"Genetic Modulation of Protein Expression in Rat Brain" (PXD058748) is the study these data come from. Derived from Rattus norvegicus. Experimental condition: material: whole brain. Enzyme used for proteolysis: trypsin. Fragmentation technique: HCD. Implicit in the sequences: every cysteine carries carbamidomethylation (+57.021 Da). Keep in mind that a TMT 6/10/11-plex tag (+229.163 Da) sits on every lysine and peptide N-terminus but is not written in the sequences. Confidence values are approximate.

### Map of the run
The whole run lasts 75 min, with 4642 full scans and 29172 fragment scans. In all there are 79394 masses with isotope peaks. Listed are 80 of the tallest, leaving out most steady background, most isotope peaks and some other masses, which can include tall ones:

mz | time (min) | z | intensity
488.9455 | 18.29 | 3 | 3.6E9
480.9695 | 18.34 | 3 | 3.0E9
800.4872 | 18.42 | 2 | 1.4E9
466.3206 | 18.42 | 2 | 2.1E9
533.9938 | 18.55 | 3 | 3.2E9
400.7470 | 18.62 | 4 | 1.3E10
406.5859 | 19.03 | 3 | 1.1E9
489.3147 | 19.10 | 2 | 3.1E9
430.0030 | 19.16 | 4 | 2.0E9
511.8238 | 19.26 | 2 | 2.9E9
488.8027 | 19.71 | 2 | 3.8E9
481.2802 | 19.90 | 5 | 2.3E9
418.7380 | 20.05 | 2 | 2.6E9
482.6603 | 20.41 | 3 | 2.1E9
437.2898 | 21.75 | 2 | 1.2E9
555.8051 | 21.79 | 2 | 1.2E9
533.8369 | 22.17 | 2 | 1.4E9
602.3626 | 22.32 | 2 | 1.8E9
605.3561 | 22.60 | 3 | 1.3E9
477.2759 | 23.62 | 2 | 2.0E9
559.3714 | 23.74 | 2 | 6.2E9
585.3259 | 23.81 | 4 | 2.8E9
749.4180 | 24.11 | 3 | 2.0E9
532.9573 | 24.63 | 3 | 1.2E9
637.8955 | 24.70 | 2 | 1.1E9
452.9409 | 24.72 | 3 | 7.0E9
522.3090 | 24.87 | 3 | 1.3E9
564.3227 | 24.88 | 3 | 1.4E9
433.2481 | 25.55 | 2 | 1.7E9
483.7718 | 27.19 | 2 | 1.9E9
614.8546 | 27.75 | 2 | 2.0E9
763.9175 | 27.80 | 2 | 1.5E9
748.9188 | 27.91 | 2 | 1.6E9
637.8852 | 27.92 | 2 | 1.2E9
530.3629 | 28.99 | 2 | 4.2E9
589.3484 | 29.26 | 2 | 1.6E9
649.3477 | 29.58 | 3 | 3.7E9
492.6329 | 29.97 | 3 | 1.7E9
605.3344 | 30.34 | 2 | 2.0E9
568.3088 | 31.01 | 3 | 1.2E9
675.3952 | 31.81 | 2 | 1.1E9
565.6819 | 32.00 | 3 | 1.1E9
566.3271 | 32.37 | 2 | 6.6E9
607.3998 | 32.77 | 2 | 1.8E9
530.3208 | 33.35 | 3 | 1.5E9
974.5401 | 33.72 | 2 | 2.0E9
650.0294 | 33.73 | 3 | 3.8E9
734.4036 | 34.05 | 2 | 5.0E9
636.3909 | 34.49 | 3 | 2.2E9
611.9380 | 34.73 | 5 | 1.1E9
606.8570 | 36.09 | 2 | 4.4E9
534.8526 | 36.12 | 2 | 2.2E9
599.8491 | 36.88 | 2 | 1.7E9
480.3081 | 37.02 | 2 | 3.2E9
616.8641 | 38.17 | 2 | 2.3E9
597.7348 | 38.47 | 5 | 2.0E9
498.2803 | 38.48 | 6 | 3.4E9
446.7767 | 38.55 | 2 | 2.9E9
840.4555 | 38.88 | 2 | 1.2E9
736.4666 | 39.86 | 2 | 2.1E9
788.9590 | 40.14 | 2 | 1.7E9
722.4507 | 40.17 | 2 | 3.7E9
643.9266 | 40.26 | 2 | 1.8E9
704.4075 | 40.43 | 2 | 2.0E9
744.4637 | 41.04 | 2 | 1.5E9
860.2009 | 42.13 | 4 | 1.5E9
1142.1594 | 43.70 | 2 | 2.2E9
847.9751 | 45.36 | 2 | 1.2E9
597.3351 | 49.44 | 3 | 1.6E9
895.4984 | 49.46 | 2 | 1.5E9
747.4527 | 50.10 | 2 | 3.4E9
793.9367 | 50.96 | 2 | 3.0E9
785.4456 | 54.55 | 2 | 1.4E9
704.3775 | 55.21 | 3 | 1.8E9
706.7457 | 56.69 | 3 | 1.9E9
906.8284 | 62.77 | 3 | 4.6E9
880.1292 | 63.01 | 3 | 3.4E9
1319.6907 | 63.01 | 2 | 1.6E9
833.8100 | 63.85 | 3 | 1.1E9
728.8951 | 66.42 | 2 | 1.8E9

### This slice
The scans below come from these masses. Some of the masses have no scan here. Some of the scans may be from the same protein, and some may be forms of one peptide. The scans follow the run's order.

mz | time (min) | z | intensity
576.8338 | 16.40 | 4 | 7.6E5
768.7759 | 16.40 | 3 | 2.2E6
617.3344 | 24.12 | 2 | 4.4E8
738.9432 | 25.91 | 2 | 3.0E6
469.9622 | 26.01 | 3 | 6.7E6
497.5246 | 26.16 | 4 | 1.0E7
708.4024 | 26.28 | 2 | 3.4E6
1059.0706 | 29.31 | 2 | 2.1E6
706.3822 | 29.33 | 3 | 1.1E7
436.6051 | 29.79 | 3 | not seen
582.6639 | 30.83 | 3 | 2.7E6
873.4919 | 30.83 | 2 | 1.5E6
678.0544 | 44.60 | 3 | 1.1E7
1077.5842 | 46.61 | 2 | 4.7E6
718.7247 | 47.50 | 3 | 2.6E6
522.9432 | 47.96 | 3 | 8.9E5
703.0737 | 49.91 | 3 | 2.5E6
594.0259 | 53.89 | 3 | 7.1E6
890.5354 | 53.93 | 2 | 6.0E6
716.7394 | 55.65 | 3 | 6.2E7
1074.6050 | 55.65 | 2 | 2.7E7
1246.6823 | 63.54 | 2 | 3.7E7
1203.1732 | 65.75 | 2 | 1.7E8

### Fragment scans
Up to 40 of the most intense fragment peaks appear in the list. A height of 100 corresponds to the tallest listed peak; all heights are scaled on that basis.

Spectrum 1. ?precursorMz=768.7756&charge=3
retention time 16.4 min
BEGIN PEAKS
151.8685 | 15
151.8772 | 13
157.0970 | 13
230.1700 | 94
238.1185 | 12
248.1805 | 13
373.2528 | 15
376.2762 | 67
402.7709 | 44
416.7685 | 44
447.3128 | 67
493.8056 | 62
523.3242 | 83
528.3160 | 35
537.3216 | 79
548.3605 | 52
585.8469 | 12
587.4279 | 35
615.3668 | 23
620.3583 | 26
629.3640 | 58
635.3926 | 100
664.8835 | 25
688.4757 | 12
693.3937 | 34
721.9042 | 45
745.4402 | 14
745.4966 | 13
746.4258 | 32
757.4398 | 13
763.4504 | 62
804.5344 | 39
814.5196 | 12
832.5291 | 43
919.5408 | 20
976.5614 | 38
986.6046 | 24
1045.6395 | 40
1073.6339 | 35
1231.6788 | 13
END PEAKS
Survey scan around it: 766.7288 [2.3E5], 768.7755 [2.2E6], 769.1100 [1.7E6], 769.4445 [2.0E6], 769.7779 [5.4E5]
Assigned peaks: 376.2762 -> y1+ +K, 447.3128 -> y2+ +A, 548.3605 -> y3+ +T, 635.3926 -> y4+ +S, 763.4504 -> y5+ +Q, 919.5408 -> y7+ +GV, 976.5614 -> y8+ +G, 1231.6788 -> y11+ +PSA, 587.4279 -> b1+ +K, 688.4757 -> b2+ +T, 745.4966 -> b3+ +G, 373.2528 -> b3++, 832.5291 -> b4+ +S, 416.7685 -> b4++, 986.6046 -> b6+ +PG, 493.8056 -> b6++, 1073.6339 -> b7+ +S, 537.3216 -> b7++, 585.8469 -> b8++ +P, 629.3640 -> b9++ +S, 664.8835 -> b10++ +A, 693.3937 -> b11++ +G, 721.9042 -> b12++ +G, 745.4402 -> y5-H2O+, 746.4258 -> y5-NH3+, 814.5196 -> b4-H2O+, 528.3160 -> b7-H2O++, 620.3583 -> b9-H2O++, 804.5344 -> a4+, 1045.6395 -> a7+, 157.0970 -> internal GV, 230.1700 -> cleaved tag
Proposed peptide: KTGSPGSPSAGGVQSTAK
ID confidence: 0.99
Competing matches: nothing close

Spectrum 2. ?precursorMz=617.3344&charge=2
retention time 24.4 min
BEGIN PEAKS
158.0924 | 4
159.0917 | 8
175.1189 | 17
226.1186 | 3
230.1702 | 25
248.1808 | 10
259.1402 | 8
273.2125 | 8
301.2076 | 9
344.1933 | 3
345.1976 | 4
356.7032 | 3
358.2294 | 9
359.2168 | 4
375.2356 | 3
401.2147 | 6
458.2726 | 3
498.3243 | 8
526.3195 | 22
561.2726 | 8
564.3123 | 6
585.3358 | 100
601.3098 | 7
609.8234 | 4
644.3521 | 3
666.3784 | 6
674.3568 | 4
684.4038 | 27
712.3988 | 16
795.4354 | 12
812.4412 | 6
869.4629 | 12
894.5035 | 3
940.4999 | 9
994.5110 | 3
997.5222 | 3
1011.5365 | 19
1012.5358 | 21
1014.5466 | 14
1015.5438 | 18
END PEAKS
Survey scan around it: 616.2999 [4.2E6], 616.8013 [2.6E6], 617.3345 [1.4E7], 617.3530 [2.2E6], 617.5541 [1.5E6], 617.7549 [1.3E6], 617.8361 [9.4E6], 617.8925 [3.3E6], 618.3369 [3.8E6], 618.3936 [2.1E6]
Assigned peaks: 175.1189 -> y1+ +R, 375.2356 -> y3+ +VT, 301.2076 -> b1+ +A, 358.2294 -> b2+ +G, 526.3195 -> b4+ +PA, 712.3988 -> b5+ +W, 158.0924 -> y1-NH3+, 259.1402 -> y2-NH3+, 458.2726 -> y4-CH4SO+, 644.3521 -> y5-CH4SO+, 812.4412 -> y7-CH4SO+, 869.4629 -> y8-CH4SO+, 795.4354 -> b6-CH4SO+, 894.5035 -> b7-CH4SO+, 940.4999 -> b7-H2O+, 273.2125 -> a1+, 498.3243 -> a4+, 684.4038 -> a5+, 585.3358 -> parent-CH4SO++, 226.1186 -> internal GPA, 159.0917 -> imm(W), 230.1702 -> cleaved tag
Proposed peptide: AGPAWM(+15.99)VTR
ID confidence: 0.99
Competing matches: nothing close

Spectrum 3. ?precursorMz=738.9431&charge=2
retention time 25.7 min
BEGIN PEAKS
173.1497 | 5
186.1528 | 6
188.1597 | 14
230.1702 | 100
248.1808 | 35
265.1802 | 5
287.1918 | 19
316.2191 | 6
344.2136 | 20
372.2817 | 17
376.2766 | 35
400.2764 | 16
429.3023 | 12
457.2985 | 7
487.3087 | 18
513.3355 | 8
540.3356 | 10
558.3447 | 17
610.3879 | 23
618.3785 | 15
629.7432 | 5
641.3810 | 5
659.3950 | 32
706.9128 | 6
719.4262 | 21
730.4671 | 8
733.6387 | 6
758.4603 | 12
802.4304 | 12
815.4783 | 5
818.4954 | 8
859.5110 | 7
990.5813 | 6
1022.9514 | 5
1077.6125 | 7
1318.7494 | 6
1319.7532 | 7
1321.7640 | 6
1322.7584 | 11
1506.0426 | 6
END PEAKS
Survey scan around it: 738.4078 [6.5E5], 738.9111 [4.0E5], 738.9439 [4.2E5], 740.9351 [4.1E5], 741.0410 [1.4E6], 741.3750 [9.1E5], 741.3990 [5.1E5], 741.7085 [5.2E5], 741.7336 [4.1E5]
Assigned peaks: 376.2766 -> y1+ +K, 618.3785 -> y4+ +GGQ, 719.4262 -> y5+ +T, 818.4954 -> y6+ +V, 990.5813 -> y8+ +AT, 1077.6125 -> y9+ +S, 287.1918 -> b1+ +G, 400.2764 -> b2+ +L, 487.3087 -> b3+ +S, 558.3447 -> b4+ +A, 659.3950 -> b5+ +T, 758.4603 -> b6+ +V, 859.5110 -> b7+ +T, 540.3356 -> b4-H2O+, 641.3810 -> b5-H2O+, 372.2817 -> a2+, 730.4671 -> a6+, 230.1702 -> cleaved tag
Proposed peptide: GLSATVTGGQK
ID confidence: 0.99
Competing matches: nothing close

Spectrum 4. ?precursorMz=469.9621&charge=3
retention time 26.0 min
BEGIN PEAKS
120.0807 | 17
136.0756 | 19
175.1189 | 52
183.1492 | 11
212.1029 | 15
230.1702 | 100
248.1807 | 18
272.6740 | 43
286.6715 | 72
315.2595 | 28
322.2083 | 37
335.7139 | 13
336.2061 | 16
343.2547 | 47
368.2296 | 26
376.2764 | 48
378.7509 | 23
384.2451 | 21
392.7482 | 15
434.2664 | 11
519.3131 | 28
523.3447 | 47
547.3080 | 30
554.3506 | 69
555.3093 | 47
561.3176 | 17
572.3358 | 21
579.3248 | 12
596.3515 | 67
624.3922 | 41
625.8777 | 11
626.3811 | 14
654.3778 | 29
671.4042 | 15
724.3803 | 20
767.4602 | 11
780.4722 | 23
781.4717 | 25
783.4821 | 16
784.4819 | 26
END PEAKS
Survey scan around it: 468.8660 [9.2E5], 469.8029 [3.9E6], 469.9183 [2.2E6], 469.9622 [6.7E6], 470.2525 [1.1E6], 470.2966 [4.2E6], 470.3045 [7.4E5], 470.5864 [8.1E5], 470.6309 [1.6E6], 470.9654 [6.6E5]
Assigned peaks: 376.2764 -> y1+ +K, 523.3447 -> y2+ +F, 624.3922 -> y3+ +T, 572.3358 -> b3+ +RGE, 286.6715 -> b3++, 671.4042 -> b4+ +V, 336.2061 -> b4++, 784.4819 -> b5+ +L, 392.7482 -> b5++, 555.3093 -> b3-NH3+, 654.3778 -> b4-NH3+, 767.4602 -> b5-NH3+, 434.2664 -> b6-H2O++, 120.0807 -> imm(F), 230.1702 -> cleaved tag
Proposed peptide: RGEVLTFK
ID confidence: 0.99
Competing matches: nothing close

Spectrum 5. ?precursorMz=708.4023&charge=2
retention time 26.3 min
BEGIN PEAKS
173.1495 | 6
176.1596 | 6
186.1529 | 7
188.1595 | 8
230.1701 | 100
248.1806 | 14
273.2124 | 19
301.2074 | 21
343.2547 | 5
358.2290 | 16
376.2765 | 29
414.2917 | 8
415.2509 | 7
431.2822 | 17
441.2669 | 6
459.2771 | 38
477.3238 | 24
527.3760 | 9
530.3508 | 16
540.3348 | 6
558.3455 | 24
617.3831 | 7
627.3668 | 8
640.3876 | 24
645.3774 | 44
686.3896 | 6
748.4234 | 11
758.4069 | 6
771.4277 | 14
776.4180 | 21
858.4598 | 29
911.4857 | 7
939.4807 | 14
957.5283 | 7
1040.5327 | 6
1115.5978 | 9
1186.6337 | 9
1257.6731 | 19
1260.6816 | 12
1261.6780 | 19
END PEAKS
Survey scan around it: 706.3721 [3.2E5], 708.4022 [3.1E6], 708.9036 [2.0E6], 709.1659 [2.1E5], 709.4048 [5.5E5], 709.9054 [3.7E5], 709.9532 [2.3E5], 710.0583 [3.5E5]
Assigned peaks: 376.2765 -> y1+ +K, 477.3238 -> y2+ +T, 640.3876 -> y3+ +Y, 771.4277 -> y4+ +M, 858.4598 -> y5+ +S, 957.5283 -> y6+ +V, 1115.5978 -> y8+ +GT, 301.2074 -> b1+ +A, 358.2290 -> b2+ +G, 459.2771 -> b3+ +T, 558.3455 -> b4+ +V, 645.3774 -> b5+ +S, 776.4180 -> b6+ +M, 939.4807 -> b7+ +Y, 1040.5327 -> b8+ +T, 441.2669 -> b3-H2O+, 540.3348 -> b4-H2O+, 627.3668 -> b5-H2O+, 758.4069 -> b6-H2O+, 273.2124 -> a1+, 431.2822 -> a3+, 530.3508 -> a4+, 617.3831 -> a5+, 748.4234 -> a6+, 911.4857 -> a7+, 230.1701 -> cleaved tag
Proposed peptide: AGTVSMYTK
ID confidence: 0.99
Competing matches: nothing close

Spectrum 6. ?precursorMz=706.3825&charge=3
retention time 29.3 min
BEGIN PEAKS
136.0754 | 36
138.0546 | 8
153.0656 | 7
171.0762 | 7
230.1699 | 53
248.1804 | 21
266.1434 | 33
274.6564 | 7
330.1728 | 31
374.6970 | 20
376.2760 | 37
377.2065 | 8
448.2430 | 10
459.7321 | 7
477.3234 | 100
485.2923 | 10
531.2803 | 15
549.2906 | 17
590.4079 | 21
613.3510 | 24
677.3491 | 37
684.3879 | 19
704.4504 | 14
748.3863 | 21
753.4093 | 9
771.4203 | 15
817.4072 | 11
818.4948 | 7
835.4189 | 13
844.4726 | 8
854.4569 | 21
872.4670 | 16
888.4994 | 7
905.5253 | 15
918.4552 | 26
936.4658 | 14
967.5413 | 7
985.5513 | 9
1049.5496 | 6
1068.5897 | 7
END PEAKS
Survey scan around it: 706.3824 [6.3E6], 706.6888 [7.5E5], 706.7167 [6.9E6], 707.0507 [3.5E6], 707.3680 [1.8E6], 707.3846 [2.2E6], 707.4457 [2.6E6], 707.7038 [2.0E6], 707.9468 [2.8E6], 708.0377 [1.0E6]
Assigned peaks: 376.2760 -> y1+ +K, 477.3234 -> y2+ +T, 590.4079 -> y3+ +I, 704.4504 -> y4+ +N, 818.4948 -> y5+ +N, 905.5253 -> y6+ +S, 1068.5897 -> y7+ +Y, 377.2065 -> b1+ +M(+15.99), 448.2430 -> b2+ +A, 549.2906 -> b3+ +T, 677.3491 -> b4+ +Q, 748.3863 -> b5+ +A, 835.4189 -> b6+ +S, 936.4658 -> b7+ +T, 1049.5496 -> b8+ +L, 888.4994 -> y6-NH3+, 485.2923 -> b3-CH4SO+, 531.2803 -> b3-H2O+, 613.3510 -> b4-CH4SO+, 684.3879 -> b5-CH4SO+, 771.4203 -> b6-CH4SO+, 817.4072 -> b6-H2O+, 872.4670 -> b7-CH4SO+, 918.4552 -> b7-H2O+, 985.5513 -> b8-CH4SO+, 136.0754 -> imm(Y), 230.1699 -> cleaved tag
Proposed peptide: M(+15.99)ATQASTLYSNNITK
ID confidence: 0.99
Competing matches: nothing close

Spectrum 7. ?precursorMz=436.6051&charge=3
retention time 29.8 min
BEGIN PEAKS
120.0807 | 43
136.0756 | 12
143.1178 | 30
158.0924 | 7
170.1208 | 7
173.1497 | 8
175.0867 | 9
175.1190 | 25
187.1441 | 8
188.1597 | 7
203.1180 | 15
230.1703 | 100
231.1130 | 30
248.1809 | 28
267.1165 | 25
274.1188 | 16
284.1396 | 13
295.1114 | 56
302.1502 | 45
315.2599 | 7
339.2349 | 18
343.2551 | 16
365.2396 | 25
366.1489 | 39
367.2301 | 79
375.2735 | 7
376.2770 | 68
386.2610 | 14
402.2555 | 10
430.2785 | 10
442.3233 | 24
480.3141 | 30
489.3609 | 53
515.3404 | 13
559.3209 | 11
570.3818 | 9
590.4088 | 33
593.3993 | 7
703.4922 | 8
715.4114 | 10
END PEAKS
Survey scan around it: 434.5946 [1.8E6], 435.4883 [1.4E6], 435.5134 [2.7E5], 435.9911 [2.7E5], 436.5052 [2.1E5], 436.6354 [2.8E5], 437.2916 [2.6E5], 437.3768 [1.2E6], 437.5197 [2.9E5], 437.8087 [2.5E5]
Assigned peaks: 175.1190 -> y1+ +R, 430.2785 -> y4+ +AAL, 559.3209 -> y5+ +E, 715.4114 -> y7+ +GV, 367.2301 -> b1+ +H, 480.3141 -> b2+ +L, 593.3993 -> b3+ +L, 158.0924 -> y1-NH3+, 339.2349 -> a1+, 230.1703 -> cleaved tag
Proposed peptide: HLLGVEAALR
ID confidence: 0.99
Competing matches: nothing close

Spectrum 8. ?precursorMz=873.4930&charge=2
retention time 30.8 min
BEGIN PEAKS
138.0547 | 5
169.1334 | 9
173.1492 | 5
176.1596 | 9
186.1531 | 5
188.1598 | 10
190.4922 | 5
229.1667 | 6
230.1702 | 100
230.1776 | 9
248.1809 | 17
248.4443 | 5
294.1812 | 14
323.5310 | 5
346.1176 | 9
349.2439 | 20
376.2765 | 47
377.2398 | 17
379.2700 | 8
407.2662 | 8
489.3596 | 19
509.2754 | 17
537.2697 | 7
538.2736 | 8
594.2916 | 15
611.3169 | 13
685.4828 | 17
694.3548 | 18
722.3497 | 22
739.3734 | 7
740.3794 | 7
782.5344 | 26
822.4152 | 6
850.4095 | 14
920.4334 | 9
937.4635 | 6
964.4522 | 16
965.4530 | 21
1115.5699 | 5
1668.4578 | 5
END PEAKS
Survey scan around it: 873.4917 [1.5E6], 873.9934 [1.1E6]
Assigned peaks: 376.2765 -> y1+ +K, 489.3596 -> y2+ +I, 685.4828 -> y4+ +PV, 782.5344 -> y5+ +P, 377.2398 -> b1+ +F, 537.2697 -> b2+ +C, 594.2916 -> b3+ +G, 722.3497 -> b4+ +Q, 850.4095 -> b5+ +Q, 964.4522 -> b6+ +N, 349.2439 -> a1+, 509.2754 -> a2+, 694.3548 -> a4+, 822.4152 -> a5+, 294.1812 -> internal PPV, 346.1176 -> internal CGQ, 407.2662 -> internal PPVI, 230.1702 -> cleaved tag
Proposed peptide: FCGQQNPPVIK
ID confidence: 0.99
Competing matches: nothing close

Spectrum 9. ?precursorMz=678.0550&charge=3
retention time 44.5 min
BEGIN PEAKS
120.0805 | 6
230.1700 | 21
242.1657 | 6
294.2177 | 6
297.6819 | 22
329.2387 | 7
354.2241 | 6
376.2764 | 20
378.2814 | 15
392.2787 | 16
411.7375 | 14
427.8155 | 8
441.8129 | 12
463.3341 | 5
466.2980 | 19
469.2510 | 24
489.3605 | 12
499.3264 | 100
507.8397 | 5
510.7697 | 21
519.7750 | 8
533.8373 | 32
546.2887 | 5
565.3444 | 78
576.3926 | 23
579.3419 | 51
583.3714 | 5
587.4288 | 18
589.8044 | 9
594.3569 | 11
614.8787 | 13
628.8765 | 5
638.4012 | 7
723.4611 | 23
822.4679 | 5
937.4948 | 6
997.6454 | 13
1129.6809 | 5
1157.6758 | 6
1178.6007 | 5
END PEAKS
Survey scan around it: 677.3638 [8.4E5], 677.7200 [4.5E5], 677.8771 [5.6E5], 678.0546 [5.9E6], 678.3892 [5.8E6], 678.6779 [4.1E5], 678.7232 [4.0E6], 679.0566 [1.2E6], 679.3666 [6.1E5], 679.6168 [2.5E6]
Assigned peaks: 376.2764 -> y1+ +K, 489.3605 -> y2+ +L, 576.3926 -> y3+ +S, 723.4611 -> y4+ +F, 329.2387 -> b1+ +V, 466.2980 -> b2+ +H, 594.3569 -> b3+ +Q, 297.6819 -> b3++, 354.2241 -> b4++ +L, 822.4679 -> b5+ +D, 411.7375 -> b5++, 937.4948 -> b6+ +D, 469.2510 -> b6++, 519.7750 -> b7++ +T, 510.7697 -> b7-H2O++, 546.2887 -> b8-H2O++, 1178.6007 -> b9-H2O+, 589.8044 -> b9-H2O++, 120.0805 -> imm(F), 230.1700 -> cleaved tag
Proposed peptide: VHQLDDTASIFSLK
ID confidence: 0.99
Competing matches: nothing close

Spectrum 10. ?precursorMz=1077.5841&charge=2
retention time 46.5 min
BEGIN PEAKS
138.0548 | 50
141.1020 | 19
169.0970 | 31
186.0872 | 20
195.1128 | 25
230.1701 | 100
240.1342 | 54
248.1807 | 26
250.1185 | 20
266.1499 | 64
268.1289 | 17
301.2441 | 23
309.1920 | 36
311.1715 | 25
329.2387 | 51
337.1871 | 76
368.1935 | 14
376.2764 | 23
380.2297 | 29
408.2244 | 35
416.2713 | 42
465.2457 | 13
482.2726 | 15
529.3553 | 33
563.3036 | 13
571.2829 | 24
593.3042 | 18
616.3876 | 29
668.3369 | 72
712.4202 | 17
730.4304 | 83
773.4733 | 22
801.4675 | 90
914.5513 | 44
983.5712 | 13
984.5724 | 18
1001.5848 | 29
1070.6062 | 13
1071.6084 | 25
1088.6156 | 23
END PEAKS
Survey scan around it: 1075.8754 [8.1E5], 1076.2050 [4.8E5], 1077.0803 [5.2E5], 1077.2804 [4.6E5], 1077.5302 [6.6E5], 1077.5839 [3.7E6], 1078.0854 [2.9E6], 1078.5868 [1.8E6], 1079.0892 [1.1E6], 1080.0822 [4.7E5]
Assigned peaks: 571.2829 -> y7+, 668.3369 -> y8+ +P, 329.2387 -> b1+ +V, 416.2713 -> b2+ +S, 529.3553 -> b3+ +L, 616.3876 -> b4+ +S, 730.4304 -> b5+ +N, 801.4675 -> b6+ +A, 914.5513 -> b7+ +L, 1001.5848 -> b8+ +S, 1088.6156 -> b9+ +S, 186.0872 -> y2-H2O+, 712.4202 -> b5-H2O+, 983.5712 -> b8-H2O+, 1070.6062 -> b9-H2O+, 301.2441 -> a1+, 773.4733 -> a6+, 141.1020 -> internal PA-CO, 169.0970 -> internal PA, 195.1128 -> internal PP, 240.1342 -> internal PAA, 266.1499 -> internal PPA, 311.1715 -> internal PAAA, 337.1871 -> internal PPAA, 368.1935 -> internal PAAAG, 408.2244 -> internal PPAAA, 465.2457 -> internal PPAAAG, 230.1701 -> cleaved tag
Proposed peptide: VSLSNALSSPTSLPPAAAGQG
ID confidence: 0.99
Competing matches: nothing close

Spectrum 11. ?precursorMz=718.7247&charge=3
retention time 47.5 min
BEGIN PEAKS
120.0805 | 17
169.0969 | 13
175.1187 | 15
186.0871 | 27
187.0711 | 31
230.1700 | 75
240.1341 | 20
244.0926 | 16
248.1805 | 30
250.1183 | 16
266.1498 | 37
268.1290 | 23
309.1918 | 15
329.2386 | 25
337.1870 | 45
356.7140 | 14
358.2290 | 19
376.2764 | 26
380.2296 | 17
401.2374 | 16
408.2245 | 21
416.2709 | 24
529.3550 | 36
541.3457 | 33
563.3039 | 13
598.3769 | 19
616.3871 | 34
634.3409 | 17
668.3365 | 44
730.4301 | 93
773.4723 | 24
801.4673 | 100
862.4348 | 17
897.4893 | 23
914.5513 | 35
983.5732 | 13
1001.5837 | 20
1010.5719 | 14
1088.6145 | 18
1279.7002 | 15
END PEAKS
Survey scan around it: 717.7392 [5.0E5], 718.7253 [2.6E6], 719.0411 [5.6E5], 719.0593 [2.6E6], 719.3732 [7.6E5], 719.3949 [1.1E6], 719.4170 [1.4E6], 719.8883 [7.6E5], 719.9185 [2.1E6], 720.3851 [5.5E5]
The same neutral mass as scan 10, at another charge. The peaks in common include that scan's b3+, b4+, b5+, b6+, b7+, b8+, b9+ and y8+.
Assigned peaks: 668.3365 -> y8+, 329.2386 -> b1+ +V, 416.2709 -> b2+ +S, 529.3550 -> b3+ +L, 616.3871 -> b4+ +S, 730.4301 -> b5+ +N, 801.4673 -> b6+ +A, 914.5513 -> b7+ +L, 1001.5837 -> b8+ +S, 1088.6145 -> b9+ +S, 186.0871 -> y2-H2O+, 187.0711 -> y2-NH3+, 244.0926 -> y3-NH3+, 598.3769 -> b4-H2O+, 983.5732 -> b8-H2O+, 773.4723 -> a6+, 169.0969 -> internal PA, 240.1341 -> internal PAA, 266.1498 -> internal PPA, 337.1870 -> internal PPAA, 408.2245 -> internal PPAAA, 230.1700 -> cleaved tag
Proposed peptide: VSLSNALSSPTSLPPAAAGQG
ID confidence: 0.99
Competing matches: nothing close

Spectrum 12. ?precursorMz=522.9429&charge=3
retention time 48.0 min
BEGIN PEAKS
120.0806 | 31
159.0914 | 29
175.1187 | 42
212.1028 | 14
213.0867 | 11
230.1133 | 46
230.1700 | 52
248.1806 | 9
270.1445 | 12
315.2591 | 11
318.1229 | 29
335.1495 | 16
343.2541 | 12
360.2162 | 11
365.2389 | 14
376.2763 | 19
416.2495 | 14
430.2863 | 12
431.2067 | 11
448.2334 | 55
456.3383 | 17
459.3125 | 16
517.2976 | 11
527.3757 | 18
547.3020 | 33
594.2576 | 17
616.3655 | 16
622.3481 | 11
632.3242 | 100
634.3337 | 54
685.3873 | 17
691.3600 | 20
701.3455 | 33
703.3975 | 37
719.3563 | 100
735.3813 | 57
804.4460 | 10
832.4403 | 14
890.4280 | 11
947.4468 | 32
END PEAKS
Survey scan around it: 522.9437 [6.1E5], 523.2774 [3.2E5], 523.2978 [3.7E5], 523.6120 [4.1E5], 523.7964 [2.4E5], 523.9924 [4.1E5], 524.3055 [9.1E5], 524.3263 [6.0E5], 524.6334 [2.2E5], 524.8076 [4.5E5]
Assigned peaks: 175.1187 -> y1+ +R, 335.1495 -> y2+ +C, 448.2334 -> y3+ +I, 547.3020 -> y4+ +V, 634.3337 -> y5+ +S, 735.3813 -> y6+ +T, 416.2495 -> b1+ +W, 517.2976 -> b2+ +T, 632.3242 -> b3+ +D, 719.3563 -> b4+ +S, 832.4403 -> b5+ +I, 318.1229 -> y2-NH3+, 431.2067 -> y3-NH3+, 701.3455 -> b4-H2O+, 691.3600 -> a4+, 804.4460 -> a5+, 159.0914 -> imm(W), 230.1700 -> cleaved tag
Proposed peptide: WTDSITSVICR
ID confidence: 0.99
Competing matches: nothing close

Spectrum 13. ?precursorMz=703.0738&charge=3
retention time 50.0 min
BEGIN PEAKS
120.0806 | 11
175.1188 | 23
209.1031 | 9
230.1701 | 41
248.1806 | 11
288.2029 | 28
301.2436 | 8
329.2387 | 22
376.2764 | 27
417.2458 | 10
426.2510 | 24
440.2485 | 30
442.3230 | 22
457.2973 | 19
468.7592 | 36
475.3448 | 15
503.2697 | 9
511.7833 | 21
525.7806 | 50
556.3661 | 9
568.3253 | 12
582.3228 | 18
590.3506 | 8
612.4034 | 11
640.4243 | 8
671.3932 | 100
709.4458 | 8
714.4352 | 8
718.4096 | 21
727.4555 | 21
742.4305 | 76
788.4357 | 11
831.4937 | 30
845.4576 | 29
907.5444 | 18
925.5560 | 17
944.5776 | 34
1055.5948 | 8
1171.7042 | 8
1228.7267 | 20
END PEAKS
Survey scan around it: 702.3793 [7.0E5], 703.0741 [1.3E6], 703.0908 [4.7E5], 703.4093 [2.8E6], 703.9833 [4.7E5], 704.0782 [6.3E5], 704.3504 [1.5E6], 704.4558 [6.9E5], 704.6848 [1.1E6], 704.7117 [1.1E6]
Assigned peaks: 175.1188 -> y1+ +R, 288.2029 -> y2+ +I, 417.2458 -> y3+ +E, 718.4096 -> y6+ +STL, 831.4937 -> y7+ +L, 944.5776 -> y8+ +L, 1171.7042 -> y10+ +NI, 1228.7267 -> y11+ +G, 329.2387 -> b1+ +V, 457.2973 -> b2+ +Q, 556.3661 -> b3+ +V, 671.3932 -> b4+ +D, 742.4305 -> b5+ +A, 440.2485 -> b6++ +H, 468.7592 -> b7++ +G, 525.7806 -> b8++ +N, 582.3228 -> b9++ +I, 301.2436 -> a1+, 714.4352 -> a5+, 209.1031 -> internal AH, 230.1701 -> cleaved tag
Proposed peptide: VQVDAHGNILLSTLEIR
ID confidence: 0.99
Competing matches: nothing close

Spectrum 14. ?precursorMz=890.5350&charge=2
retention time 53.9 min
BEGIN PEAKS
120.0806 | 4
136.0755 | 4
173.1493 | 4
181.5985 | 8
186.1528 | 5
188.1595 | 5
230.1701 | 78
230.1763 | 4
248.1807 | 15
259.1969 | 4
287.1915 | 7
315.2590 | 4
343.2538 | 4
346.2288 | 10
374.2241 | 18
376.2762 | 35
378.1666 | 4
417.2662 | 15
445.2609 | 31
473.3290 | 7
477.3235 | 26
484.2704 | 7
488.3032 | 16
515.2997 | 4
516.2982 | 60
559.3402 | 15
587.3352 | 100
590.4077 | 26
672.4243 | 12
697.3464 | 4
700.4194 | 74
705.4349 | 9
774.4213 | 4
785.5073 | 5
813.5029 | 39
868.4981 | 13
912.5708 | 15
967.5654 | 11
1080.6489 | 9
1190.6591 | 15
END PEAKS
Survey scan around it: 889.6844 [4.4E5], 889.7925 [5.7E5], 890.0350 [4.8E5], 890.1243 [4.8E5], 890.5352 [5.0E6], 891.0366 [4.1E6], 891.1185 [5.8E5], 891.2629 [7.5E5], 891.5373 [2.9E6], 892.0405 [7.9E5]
Assigned peaks: 376.2762 -> y1+ +K, 477.3235 -> y2+ +T, 590.4077 -> y3+ +I, 705.4349 -> y4+ +D, 868.4981 -> y5+ +Y, 967.5654 -> y6+ +V, 1080.6489 -> y7+ +I, 287.1915 -> b1+ +G, 374.2241 -> b2+ +S, 445.2609 -> b3+ +A, 516.2982 -> b4+ +A, 587.3352 -> b5+ +A, 700.4194 -> b6+ +I, 813.5029 -> b7+ +I, 912.5708 -> b8+ +V, 1190.6591 -> b10+ +YD, 259.1969 -> a1+, 346.2288 -> a2+, 417.2662 -> a3+, 488.3032 -> a4+, 559.3402 -> a5+, 672.4243 -> a6+, 785.5073 -> a7+, 378.1666 -> internal VYD, 136.0755 -> imm(Y), 230.1701 -> cleaved tag
Proposed peptide: GSAAAIIVYDITK
ID confidence: 0.99
Competing matches: nothing close

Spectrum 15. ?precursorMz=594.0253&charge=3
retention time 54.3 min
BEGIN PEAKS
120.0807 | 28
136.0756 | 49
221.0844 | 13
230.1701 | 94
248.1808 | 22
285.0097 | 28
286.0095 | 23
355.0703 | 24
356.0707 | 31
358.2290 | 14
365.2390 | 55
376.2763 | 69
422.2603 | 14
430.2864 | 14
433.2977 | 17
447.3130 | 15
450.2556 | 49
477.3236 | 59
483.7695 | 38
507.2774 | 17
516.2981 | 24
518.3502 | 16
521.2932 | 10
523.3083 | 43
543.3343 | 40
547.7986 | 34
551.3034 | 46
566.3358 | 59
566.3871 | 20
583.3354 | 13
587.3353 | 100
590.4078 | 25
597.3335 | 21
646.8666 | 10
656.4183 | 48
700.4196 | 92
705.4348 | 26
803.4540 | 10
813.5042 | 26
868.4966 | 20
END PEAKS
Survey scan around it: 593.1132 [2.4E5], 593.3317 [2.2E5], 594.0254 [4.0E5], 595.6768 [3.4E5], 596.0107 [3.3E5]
Same neutral mass as scan 14, at another charge and at about the same time. The peaks in common include scan 14's b5+, b6+, b7+, y1+, y2+, y3+, y4+ and y5+.
Assigned peaks: 376.2763 -> y1+ +K, 477.3236 -> y2+ +T, 590.4078 -> y3+ +I, 705.4348 -> y4+ +D, 868.4966 -> y5+ +Y, 516.2981 -> b4+, 587.3353 -> b5+ +A, 700.4196 -> b6+ +I, 813.5042 -> b7+ +I, 136.0756 -> imm(Y), 230.1701 -> cleaved tag
Proposed peptide: GSAAAIIVYDITK
ID confidence: 0.99
Competing matches: nothing close

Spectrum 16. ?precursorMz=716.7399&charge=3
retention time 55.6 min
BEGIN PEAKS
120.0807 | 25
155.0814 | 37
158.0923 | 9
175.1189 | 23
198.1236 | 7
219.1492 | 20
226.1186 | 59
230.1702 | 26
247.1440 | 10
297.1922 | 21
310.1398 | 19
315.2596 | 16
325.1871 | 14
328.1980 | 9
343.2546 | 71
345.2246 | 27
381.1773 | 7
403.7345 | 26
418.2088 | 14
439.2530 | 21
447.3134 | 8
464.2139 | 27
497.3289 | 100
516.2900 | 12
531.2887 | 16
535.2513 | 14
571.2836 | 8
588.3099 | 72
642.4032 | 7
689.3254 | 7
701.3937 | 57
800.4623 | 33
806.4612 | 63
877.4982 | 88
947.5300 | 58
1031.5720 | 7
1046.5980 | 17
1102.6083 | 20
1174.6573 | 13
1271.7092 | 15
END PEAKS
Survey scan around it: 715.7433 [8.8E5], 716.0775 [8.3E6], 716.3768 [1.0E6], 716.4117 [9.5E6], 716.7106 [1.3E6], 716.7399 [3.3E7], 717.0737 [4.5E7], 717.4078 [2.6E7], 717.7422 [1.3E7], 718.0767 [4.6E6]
Assigned peaks: 175.1189 -> y1+ +R, 345.2246 -> y3+ +GL, 531.2887 -> y5+ +GE, 588.3099 -> y6+ +G, 701.3937 -> y7+ +L, 800.4623 -> y8+ +V, 947.5300 -> y9+ +F, 1046.5980 -> y10+ +V, 1174.6573 -> y12+ +GA, 1271.7092 -> y13+ +P, 343.2546 -> b1+ +L, 497.3289 -> b3+ +PG, 806.4612 -> b6+ +PPD, 877.4982 -> b7+ +A, 1031.5720 -> b9+ +PG, 1102.6083 -> b10+ +A, 158.0923 -> y1-NH3+, 328.1980 -> y3-NH3+, 571.2836 -> y6-NH3+, 315.2596 -> a1+, 155.0814 -> internal PG, 219.1492 -> internal VF-CO, 226.1186 -> internal APG, 247.1440 -> internal VF, 310.1398 -> internal PPD, 325.1871 -> internal PGAV, 381.1773 -> internal PPDA, 464.2139 -> internal PGPPD, 535.2513 -> internal PGPPDA, 120.0807 -> imm(F), 230.1702 -> cleaved tag
Proposed peptide: LPGPPDAPGAVFVLGGEGLR
ID confidence: 0.99
Competing matches: nothing close

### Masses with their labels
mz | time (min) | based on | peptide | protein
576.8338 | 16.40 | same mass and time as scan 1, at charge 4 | KTGSPGSPSAGGVQSTAK | Dncli2
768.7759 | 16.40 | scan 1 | KTGSPGSPSAGGVQSTAK | Dncli2
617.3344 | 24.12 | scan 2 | AGPAWM(+15.99)VTR | Map6
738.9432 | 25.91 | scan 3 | GLSATVTGGQK | Plp1
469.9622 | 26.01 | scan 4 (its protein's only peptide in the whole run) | RGEVLTFK | Bltp3b (rests on one peptide)
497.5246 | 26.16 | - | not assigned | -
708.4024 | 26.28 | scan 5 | AGTVSMYTK | Nnt
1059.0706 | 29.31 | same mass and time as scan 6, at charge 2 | M(+15.99)ATQASTLYSNNITK | Nnt
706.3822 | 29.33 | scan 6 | M(+15.99)ATQASTLYSNNITK | Nnt
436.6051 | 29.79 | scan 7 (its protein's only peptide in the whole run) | HLLGVEAALR | Rasa4 (rests on one peptide)
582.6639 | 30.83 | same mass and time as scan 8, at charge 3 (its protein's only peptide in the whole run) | FCGQQNPPVIK | Neto1 (rests on one peptide)
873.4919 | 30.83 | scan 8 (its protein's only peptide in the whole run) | FCGQQNPPVIK | Neto1 (rests on one peptide)
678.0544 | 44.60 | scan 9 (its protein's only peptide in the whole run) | VHQLDDTASIFSLK | Cdk18 (rests on one peptide)
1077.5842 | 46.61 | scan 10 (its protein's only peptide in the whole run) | VSLSNALSSPTSLPPAAAGQG | Atp2b2 (or a close relative) (rests on one peptide)
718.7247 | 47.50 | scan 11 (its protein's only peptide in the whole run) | VSLSNALSSPTSLPPAAAGQG | Atp2b2 (or a close relative) (rests on one peptide)
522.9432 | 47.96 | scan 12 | WTDSITSVICR | Susd2
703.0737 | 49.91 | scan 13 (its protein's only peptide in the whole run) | VQVDAHGNILLSTLEIR | Gabrb1 (rests on one peptide)
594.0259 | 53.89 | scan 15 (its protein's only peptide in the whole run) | GSAAAIIVYDITK | Rab22a (rests on one peptide)
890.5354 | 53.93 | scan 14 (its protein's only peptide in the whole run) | GSAAAIIVYDITK | Rab22a (rests on one peptide)
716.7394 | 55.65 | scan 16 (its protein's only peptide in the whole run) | LPGPPDAPGAVFVLGGEGLR | Pdxp (rests on one peptide)
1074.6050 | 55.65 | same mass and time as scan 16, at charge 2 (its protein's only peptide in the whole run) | LPGPPDAPGAVFVLGGEGLR | Pdxp (rests on one peptide)
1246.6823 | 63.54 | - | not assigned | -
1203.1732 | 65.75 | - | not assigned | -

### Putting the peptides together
- Scans 5 and 6: 2 peptides of proton-translocating NAD(P)(+) transhydrogenase (Nnt, A0A8I6A0P0). These scans cover residues 435-449 and 518-526 of its 1141 residues.